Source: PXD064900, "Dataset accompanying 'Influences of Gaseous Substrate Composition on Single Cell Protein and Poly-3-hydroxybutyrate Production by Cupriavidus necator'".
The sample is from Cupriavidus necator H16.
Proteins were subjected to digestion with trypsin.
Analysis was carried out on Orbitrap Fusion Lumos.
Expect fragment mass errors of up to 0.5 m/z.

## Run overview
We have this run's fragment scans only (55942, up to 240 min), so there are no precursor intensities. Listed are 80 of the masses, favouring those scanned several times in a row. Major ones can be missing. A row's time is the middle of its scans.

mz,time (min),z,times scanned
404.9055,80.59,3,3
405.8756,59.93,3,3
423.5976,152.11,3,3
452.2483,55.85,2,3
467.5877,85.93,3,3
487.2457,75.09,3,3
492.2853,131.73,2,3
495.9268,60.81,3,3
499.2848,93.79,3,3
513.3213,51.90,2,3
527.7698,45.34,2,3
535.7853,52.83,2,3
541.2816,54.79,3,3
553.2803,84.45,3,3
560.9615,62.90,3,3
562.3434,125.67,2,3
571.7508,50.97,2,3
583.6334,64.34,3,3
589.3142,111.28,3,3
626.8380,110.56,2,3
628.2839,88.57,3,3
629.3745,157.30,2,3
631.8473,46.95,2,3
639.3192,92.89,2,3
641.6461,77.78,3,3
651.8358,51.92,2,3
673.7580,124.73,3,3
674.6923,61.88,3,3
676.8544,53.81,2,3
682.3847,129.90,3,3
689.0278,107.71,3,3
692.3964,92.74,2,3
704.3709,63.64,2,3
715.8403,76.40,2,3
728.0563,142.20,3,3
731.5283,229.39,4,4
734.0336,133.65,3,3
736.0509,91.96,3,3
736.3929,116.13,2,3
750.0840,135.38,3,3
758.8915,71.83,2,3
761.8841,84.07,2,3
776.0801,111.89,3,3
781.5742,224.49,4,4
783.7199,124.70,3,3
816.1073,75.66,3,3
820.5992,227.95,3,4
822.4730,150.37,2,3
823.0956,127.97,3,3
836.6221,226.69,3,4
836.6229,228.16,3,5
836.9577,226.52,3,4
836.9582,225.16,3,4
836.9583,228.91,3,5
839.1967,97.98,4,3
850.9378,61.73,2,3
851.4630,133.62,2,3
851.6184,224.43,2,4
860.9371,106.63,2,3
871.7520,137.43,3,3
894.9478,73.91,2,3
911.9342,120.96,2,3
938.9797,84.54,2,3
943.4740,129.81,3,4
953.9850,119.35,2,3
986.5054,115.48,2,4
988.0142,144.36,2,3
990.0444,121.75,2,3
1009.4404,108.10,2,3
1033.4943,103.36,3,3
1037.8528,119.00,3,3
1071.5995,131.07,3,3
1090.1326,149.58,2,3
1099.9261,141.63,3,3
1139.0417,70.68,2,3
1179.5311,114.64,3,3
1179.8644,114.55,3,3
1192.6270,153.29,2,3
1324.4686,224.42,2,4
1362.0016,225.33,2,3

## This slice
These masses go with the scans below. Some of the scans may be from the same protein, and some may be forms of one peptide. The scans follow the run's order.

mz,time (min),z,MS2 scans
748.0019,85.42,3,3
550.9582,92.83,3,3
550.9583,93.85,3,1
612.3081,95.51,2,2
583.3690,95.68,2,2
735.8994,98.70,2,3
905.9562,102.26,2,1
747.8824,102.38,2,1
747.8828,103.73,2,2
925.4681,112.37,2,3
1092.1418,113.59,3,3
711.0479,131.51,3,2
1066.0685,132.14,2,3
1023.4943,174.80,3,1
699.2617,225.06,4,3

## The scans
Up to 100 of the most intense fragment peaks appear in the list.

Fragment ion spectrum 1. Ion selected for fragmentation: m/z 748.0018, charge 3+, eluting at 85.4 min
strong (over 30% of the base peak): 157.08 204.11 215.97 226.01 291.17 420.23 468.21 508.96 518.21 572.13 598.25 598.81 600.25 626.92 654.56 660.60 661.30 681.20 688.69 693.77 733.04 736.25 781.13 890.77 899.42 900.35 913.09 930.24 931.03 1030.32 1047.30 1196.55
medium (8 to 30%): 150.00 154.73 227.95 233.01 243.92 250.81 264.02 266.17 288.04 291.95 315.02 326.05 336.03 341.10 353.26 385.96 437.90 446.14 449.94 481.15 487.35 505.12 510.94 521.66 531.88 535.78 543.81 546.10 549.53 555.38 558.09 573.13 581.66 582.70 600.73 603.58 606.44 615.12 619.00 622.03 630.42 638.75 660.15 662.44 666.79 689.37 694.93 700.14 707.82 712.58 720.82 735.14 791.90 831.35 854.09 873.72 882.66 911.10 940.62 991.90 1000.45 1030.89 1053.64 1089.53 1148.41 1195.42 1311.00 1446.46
Interpreted peaks: 204.11 is y2 +GK; 736.25 is y6; 899.42 is y7 +Y; 890.77 is y14 2+; 1000.45 is y16 2+ +AM(ox); 243.92 is b2 +EN; 315.02 is b3 +A; 1196.55 is b10; 598.81 is b10 2+; 555.38 is y5-H2O; 226.01 is b2-H2O; 546.10 is b5-NH3; 660.15 is b6-NH3; 215.97 is a2
Rank 1: ENAM(ox)TNRDFTM(ox)YYQQIGK, 65% or something unlisted, 35%
From: Insulinase family protein (H16_A0364, Q0KEQ6), if the peptide is right

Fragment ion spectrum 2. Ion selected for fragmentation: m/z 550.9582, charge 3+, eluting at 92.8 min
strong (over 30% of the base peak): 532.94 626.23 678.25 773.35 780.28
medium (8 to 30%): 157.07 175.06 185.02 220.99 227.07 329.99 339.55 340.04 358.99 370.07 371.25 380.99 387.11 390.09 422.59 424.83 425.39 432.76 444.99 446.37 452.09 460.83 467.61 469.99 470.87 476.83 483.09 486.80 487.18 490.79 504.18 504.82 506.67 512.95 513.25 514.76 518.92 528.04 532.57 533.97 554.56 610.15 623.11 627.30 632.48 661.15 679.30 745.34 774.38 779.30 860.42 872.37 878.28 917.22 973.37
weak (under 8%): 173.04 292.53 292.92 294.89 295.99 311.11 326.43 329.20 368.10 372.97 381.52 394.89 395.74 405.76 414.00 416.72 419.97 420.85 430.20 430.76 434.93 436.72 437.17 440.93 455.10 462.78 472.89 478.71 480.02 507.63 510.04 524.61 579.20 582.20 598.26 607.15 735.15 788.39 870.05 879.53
Interpreted peaks: 175.06 is y1 +R; 452.09 is y3 +YN; 678.25 is y5 +PE; 339.55 is y5 2+; 779.30 is y6 +T; 390.09 is y6 2+; 878.28 is y7 +V; 626.23 is b6; 773.35 is b7 +F; 387.11 is b7 2+; 872.37 is b8 +V; 436.72 is b8 2+; 973.37 is b9 +T; 487.18 is b9 2+; 598.26 is a6; 513.25 is b5 or y8 2+; 627.30 is b6 13C; 679.30 is y5 13C; 774.38 is b7 13C
Rank 1: RADAVLFVTPEYNR, 99%
From: Acyl carrier protein phosphodiesterase (H16_A2290, Q0K9D5)

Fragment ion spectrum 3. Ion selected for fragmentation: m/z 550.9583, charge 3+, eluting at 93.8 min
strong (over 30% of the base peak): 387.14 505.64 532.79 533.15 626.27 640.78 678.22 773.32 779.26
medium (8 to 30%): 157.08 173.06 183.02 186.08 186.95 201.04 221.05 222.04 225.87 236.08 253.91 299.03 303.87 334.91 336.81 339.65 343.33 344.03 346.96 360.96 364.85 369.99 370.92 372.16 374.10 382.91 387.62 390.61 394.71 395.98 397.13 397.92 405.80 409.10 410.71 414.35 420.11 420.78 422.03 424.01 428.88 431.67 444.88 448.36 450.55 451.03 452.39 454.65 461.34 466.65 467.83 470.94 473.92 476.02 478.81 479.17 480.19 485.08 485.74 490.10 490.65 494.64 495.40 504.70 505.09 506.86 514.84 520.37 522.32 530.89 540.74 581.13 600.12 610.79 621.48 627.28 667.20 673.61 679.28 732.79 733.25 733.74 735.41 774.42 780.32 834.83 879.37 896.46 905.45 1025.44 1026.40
Same precursor as scan 2. The peaks in common include that scan's b6, b7, b7 2+, y5 and y6.
Interpreted peaks: 581.13 is y4; 678.22 is y5 +P; 779.26 is y6 +T; 1025.44 is y8 +FV; 626.27 is b6; 773.32 is b7 +F; 387.14 is b7 2+; 397.13 is b4-NH3; 627.28 is b6 13C; 679.28 is y5 13C; 774.42 is b7 13C; 780.32 is y6 13C
Rank 1: RADAVLFVTPEYNR, 99%
From: Acyl carrier protein phosphodiesterase (H16_A2290, Q0K9D5)

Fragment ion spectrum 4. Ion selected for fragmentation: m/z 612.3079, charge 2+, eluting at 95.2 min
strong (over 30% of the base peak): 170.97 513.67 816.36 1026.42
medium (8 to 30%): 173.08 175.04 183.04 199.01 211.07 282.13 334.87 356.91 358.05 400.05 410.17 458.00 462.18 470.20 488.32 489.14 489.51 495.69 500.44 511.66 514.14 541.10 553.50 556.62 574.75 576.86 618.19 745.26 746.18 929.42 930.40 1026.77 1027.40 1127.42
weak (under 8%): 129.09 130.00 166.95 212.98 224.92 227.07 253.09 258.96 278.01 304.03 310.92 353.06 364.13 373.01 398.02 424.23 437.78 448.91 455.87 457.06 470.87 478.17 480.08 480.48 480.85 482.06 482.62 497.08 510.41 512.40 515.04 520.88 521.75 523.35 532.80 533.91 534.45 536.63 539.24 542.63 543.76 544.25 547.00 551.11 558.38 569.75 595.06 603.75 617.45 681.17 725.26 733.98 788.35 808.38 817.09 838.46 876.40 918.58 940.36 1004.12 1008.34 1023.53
Interpreted peaks: nothing assigned
Rank 1: unassigned

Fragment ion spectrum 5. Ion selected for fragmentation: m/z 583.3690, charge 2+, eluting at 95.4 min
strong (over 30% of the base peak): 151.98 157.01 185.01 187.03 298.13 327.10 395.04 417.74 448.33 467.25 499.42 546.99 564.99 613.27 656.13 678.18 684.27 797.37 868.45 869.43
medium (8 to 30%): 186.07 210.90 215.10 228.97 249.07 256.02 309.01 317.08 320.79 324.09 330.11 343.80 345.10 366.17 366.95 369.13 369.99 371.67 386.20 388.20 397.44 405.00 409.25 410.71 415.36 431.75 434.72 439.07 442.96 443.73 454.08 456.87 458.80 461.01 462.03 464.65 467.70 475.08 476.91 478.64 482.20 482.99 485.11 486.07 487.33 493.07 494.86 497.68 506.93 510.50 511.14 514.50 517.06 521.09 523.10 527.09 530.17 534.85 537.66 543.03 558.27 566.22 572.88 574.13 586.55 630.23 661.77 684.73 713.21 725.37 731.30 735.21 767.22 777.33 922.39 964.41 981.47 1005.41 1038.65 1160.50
Interpreted peaks: 388.20 is y3 +QLK; 613.27 is y5 +PQ; 684.27 is y6 +A; 797.37 is y7 +L; 868.45 is y8 +A; 434.72 is y8 2+; 981.47 is y9 +I; 185.01 is b2 +AL; 298.13 is b3 +I; 369.13 is b4 +A; 482.20 is b5 +L; 157.01 is a2; 869.43 is y8 13C
Rank 1: ALIALAPQQLK, 99%
From: Acyl carrier protein phosphodiesterase (H16_A2290, Q0K9D5)

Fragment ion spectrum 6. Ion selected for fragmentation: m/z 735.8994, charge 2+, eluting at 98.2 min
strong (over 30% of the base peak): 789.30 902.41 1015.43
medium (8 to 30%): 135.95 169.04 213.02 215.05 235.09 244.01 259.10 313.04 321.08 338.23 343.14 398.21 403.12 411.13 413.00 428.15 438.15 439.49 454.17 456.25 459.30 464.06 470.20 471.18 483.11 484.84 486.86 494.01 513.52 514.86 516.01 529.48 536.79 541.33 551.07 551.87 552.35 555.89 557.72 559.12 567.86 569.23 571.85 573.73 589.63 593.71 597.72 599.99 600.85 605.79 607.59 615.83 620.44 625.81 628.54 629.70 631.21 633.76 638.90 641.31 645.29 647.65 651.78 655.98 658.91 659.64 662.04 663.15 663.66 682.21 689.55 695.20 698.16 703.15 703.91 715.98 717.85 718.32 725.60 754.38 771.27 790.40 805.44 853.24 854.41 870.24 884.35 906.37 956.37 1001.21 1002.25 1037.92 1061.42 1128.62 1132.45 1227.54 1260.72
Interpreted peaks: 459.30 is y4; 631.21 is y6 +GD; 789.30 is y8 +GT; 902.41 is y9 +L; 1015.43 is y10 +L; 1128.62 is y11 +L; 1227.54 is y12 +V; 244.01 is b3 +GAD; 343.14 is b4 +V; 456.25 is b5 +L; 569.23 is b6 +L; 771.27 is y8-H2O; 884.35 is y9-H2O; 438.15 is b5-H2O; 428.15 is a5; 790.40 is y8 13C
Rank 1: GADVLLLGTGDGVQR, 99%
From: Ribose-5-phosphate isomerase A (rpiA, Q0K980)

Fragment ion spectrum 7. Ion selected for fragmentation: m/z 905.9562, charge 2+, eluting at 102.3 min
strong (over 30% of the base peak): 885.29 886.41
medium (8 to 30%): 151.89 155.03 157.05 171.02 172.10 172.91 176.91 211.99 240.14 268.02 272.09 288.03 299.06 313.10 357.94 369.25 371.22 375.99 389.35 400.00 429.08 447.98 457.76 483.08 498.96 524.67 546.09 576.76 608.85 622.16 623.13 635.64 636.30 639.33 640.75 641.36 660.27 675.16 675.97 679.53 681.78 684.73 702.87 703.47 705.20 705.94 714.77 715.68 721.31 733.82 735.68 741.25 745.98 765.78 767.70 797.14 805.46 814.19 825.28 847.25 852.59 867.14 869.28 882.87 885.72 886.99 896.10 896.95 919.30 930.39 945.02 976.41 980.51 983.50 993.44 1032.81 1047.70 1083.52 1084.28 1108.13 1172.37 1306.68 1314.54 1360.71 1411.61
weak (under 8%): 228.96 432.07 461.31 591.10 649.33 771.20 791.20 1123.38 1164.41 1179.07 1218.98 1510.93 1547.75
Interpreted peaks: nothing assigned
Rank 1: unknown

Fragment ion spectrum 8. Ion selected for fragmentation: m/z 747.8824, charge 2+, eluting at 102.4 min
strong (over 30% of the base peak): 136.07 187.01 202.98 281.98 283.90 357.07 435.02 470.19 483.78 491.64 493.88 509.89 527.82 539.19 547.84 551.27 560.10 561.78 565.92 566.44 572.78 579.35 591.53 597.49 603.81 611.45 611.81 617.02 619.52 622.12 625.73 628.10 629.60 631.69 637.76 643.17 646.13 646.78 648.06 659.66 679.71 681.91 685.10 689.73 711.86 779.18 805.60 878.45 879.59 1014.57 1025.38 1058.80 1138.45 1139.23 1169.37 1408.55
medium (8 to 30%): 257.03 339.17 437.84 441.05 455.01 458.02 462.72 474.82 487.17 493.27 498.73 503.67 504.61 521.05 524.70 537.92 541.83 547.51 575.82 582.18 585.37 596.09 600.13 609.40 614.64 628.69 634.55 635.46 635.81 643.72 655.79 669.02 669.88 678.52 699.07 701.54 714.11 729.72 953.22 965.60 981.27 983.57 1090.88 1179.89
Compared with scan 2, the neutral mass is about 156.10 Da lighter. The peaks in common include that scan's y6 and y7. Moved by the same mass: scan 2's b6 to 470.19 (b5 here), b7 to 617.02 (b6 here).
Interpreted peaks: 779.18 is y6; 878.45 is y7 +V; 1025.38 is y8 +F; 1138.45 is y9 +L; 619.52 is y10 2+ +V; 187.01 is b2 +AD; 357.07 is b4 +AV; 470.19 is b5 +L; 617.02 is b6 +F; 339.17 is b4-H2O; 136.07 is imm. Y; 879.59 is y7 13C
Rank 1: ADAVLFVTPEYNR, 99%
From: Acyl carrier protein phosphodiesterase (H16_A2290, Q0K9D5)

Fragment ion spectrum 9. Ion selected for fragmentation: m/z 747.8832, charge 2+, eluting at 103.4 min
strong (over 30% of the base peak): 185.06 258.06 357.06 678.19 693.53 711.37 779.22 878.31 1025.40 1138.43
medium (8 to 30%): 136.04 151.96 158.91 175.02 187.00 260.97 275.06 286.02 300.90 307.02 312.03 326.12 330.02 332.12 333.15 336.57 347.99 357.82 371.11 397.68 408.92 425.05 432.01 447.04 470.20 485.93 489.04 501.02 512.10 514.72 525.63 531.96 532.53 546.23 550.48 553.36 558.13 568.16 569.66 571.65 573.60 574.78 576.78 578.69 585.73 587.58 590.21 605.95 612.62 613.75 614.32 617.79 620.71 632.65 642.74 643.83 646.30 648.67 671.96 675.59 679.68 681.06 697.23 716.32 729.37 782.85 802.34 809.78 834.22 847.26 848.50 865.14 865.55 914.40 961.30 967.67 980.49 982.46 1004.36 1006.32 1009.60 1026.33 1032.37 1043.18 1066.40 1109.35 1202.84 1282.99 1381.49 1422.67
Same precursor as scan 8. Shared peaks include scan 8's b2, b4, b5, y6, y7, y8 and y9.
Interpreted peaks: 175.02 is y1 +R; 678.19 is y5; 779.22 is y6 +T; 878.31 is y7 +V; 1025.40 is y8 +F; 1138.43 is y9 +L; 569.66 is y9 2+; 187.00 is b2 +AD; 258.06 is b3 +A; 357.06 is b4 +V; 470.20 is b5 +L; 716.32 is b7 +FV; 914.40 is b9 +TP; 158.91 is a2; 136.04 is imm. Y; 1026.33 is y8 13C
Rank 1: ADAVLFVTPEYNR, 99%
From: Acyl carrier protein phosphodiesterase (H16_A2290, Q0K9D5)

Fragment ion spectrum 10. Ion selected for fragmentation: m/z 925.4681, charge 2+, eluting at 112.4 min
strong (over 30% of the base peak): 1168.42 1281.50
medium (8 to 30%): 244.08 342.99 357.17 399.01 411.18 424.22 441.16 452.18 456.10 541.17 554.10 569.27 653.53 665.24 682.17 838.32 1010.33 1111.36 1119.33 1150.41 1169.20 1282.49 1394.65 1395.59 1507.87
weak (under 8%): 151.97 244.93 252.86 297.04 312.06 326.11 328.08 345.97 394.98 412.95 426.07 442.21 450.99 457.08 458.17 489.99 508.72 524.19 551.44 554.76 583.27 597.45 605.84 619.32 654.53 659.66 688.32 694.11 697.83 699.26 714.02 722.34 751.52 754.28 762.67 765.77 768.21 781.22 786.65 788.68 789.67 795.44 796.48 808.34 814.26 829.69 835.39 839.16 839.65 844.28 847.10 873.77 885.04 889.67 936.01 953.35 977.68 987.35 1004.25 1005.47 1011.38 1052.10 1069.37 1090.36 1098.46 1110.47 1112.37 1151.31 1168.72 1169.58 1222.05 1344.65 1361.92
Against scan 6, this peptide measures about 379.14 Da heavier. The peaks in common include scan 6's b3, b4, b5 and b6. Shifted by that mass: scan 6's y4 to 838.32 (y7 here), y6 to 1010.33 (y9 here), y8 to 1168.42 (y11 here), y9 to 1281.50 (y12 here), y10 to 1394.65 (y13 here).
Interpreted peaks: 297.04 is y2 +DY; 554.10 is y4 +RT; 682.17 is y5 +Q; 781.22 is y6 +V; 838.32 is y7 +G; 953.35 is y8 +D; 1010.33 is y9 +G; 1111.36 is y10 +T; 1168.42 is y11 +G; 1281.50 is y12 +L; 1394.65 is y13 +L; 697.83 is y13 2+; 754.28 is y14 2+ +L; 244.08 is b3 +GAD; 342.99 is b4 +V; 456.10 is b5 +L; 569.27 is b6 +L; 1069.37 is b12; 541.17 is a6; 665.24 is y5-NH3 or b7-NH3; 1150.41 is y11-H2O or b13-H2O; 457.08 is b5 13C; 839.16 is y7 13C; 1011.38 is y9 13C; 1112.37 is y10 13C; 1282.49 is y12 13C; 1395.59 is y13 13C
Rank 1: GADVLLLGTGDGVQRTDY, 99%
From: Ribose-5-phosphate isomerase A (rpiA, Q0K980)

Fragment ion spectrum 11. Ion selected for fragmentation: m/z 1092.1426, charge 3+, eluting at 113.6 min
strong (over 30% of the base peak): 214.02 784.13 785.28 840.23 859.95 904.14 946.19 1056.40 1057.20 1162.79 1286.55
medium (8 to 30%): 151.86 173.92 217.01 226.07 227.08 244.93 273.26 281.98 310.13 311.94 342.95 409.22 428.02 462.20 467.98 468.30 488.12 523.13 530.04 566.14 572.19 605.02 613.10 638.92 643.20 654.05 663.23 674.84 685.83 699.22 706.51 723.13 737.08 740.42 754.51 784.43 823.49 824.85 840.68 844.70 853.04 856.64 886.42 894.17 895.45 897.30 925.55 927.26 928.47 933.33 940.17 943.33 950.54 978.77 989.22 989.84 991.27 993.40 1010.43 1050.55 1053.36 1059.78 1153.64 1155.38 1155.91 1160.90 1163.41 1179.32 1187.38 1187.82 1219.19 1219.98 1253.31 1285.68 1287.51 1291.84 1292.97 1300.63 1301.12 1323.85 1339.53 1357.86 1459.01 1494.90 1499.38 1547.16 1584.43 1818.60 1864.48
Interpreted peaks: nothing assigned
Rank 1: not identified

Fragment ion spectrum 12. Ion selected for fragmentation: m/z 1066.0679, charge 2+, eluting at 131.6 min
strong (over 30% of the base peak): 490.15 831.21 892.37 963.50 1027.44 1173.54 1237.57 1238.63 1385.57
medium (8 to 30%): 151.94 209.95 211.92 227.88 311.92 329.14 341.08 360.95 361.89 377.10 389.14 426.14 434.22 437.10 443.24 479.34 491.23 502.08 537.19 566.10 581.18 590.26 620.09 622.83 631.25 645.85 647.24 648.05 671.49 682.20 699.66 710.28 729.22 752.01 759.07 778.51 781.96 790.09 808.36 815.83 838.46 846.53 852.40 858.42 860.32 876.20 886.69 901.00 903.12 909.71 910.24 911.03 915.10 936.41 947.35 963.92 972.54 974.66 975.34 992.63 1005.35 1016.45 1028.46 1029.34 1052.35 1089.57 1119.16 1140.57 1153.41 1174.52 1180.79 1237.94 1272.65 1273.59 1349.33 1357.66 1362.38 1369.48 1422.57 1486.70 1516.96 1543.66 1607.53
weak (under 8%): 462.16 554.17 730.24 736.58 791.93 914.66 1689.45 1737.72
Interpreted peaks: 490.15 is y4; 831.21 is y7 +EVI; 1027.44 is y9 +PV; 1140.57 is y10 +L; 1237.57 is y11 +P; 341.08 is b3 +LVQ; 729.22 is b7-H2O; 876.20 is b8-H2O; 1028.46 is y9 13C
Rank 1: LVQTM(ox)GTFPLPVEVIPM(ox)AR, 90%
From: Ribose-5-phosphate isomerase A (rpiA, Q0K980)

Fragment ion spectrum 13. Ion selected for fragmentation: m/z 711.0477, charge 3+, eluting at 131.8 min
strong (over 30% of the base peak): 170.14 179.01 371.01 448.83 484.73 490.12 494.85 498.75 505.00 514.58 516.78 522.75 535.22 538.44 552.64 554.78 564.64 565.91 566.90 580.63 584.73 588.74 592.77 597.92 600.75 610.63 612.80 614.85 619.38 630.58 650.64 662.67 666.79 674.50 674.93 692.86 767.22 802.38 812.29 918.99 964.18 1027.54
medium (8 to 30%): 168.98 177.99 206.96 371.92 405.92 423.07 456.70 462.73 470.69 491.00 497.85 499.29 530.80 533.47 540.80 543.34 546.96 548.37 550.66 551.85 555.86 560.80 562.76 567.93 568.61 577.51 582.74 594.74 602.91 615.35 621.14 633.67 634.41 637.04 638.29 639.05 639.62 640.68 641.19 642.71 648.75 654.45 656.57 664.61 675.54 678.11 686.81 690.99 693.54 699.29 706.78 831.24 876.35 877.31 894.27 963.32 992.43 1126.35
Interpreted peaks: 490.12 is y4; 1027.54 is y9; 514.58 is y9 2+; 619.38 is y11 2+ +PL; 692.86 is y12 2+ +F; 894.27 is b8; 552.64 is b10 2+ +PL; 876.35 is b8-H2O
Rank 1: LVQTM(ox)GTFPLPVEVIPM(ox)AR, 90%
From: Ribose-5-phosphate isomerase A (rpiA, Q0K980)

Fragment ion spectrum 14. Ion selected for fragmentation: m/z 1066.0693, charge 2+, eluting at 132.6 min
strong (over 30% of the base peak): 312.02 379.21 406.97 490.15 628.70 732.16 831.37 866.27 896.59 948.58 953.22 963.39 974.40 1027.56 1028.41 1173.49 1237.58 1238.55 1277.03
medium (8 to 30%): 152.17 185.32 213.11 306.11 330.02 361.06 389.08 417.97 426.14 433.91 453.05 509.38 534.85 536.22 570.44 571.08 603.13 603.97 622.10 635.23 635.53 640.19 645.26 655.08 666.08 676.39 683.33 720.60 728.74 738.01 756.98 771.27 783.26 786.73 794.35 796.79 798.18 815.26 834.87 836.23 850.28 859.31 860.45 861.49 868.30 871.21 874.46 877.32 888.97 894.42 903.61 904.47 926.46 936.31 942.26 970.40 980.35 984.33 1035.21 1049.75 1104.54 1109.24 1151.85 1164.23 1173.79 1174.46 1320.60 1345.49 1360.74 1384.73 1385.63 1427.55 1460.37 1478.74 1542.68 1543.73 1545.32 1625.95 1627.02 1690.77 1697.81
Same neutral mass as scan 13, at another charge. Shared peaks include scan 13's b8, y4 and y9.
Interpreted peaks: 490.15 is y4; 603.13 is y5 +I; 831.37 is y7 +EV; 1027.56 is y9 +PV; 1237.58 is y11 +PL; 1384.73 is y12 +F; 1542.68 is y14 +GT; 213.11 is b2 +LV; 894.42 is b8; 1104.54 is b10 +PL; 877.32 is b8-NH3; 974.40 is b9-NH3; 1028.41 is y9 13C; 1385.63 is y12 13C; 1543.73 is y14 13C
Rank 1: LVQTM(ox)GTFPLPVEVIPM(ox)AR, 99%
From: Ribose-5-phosphate isomerase A (rpiA, Q0K980)

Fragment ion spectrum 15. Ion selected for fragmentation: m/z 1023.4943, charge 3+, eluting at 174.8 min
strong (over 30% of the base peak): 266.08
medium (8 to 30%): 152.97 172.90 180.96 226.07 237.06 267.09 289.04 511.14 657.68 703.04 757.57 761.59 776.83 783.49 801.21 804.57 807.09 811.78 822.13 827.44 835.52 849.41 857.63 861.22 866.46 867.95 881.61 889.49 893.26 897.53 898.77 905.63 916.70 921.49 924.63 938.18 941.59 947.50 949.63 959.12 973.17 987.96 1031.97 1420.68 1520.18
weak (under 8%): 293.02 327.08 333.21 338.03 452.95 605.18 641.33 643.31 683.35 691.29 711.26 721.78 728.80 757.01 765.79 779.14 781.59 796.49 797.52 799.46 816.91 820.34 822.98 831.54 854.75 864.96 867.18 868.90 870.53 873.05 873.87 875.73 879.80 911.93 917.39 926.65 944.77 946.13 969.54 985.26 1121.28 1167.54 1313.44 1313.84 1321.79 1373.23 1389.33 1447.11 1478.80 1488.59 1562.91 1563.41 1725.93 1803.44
Interpreted peaks: nothing assigned
Rank 1: unknown

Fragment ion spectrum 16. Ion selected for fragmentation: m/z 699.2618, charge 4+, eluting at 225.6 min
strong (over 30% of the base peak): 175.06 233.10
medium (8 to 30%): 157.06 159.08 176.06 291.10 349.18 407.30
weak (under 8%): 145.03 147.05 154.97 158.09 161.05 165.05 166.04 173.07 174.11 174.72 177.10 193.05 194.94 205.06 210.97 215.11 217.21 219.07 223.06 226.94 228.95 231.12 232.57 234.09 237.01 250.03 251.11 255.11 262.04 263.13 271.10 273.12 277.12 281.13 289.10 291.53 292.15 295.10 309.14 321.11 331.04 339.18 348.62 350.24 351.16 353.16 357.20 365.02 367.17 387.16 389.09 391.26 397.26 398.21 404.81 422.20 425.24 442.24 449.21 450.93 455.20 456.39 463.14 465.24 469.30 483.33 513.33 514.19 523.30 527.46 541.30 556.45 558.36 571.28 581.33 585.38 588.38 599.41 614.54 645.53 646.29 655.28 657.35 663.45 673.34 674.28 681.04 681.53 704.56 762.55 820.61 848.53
Interpreted peaks: nothing assigned
Rank 1: no peptide assigned

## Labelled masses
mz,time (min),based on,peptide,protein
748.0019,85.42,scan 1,ENAM(ox)TNRDFTM(ox)YYQQIGK (uncertain),"Insulinase family protein (Q0KEQ6), if the peptide is right"
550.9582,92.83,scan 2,RADAVLFVTPEYNR,Acyl carrier protein phosphodiesterase (Q0K9D5)
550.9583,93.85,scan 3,RADAVLFVTPEYNR,Acyl carrier protein phosphodiesterase (Q0K9D5)
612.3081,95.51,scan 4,unknown,-
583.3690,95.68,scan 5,ALIALAPQQLK,Acyl carrier protein phosphodiesterase (Q0K9D5)
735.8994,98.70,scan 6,GADVLLLGTGDGVQR,rpiA
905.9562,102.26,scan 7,unknown,-
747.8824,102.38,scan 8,ADAVLFVTPEYNR,Acyl carrier protein phosphodiesterase (Q0K9D5)
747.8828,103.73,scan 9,ADAVLFVTPEYNR,Acyl carrier protein phosphodiesterase (Q0K9D5)
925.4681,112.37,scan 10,GADVLLLGTGDGVQRTDY,rpiA
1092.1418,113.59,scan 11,unknown,-
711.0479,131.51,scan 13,LVQTM(ox)GTFPLPVEVIPM(ox)AR,rpiA
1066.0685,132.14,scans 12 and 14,LVQTM(ox)GTFPLPVEVIPM(ox)AR,rpiA
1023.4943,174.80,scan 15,unknown,-
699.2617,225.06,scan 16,unknown,-

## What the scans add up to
- Scans 2, 3, 5, 8 and 9: 3 peptides of Acyl carrier protein phosphodiesterase (H16_A2290, Q0K9D5). These scans cover residues 26-36 and 69-82 of its 186 residues.
- Scans 6, 10, 12, 13 and 14: 3 peptides of Ribose-5-phosphate isomerase A (rpiA, Q0K980). These scans cover residues 126-144 and 211-228 of its 228 residues.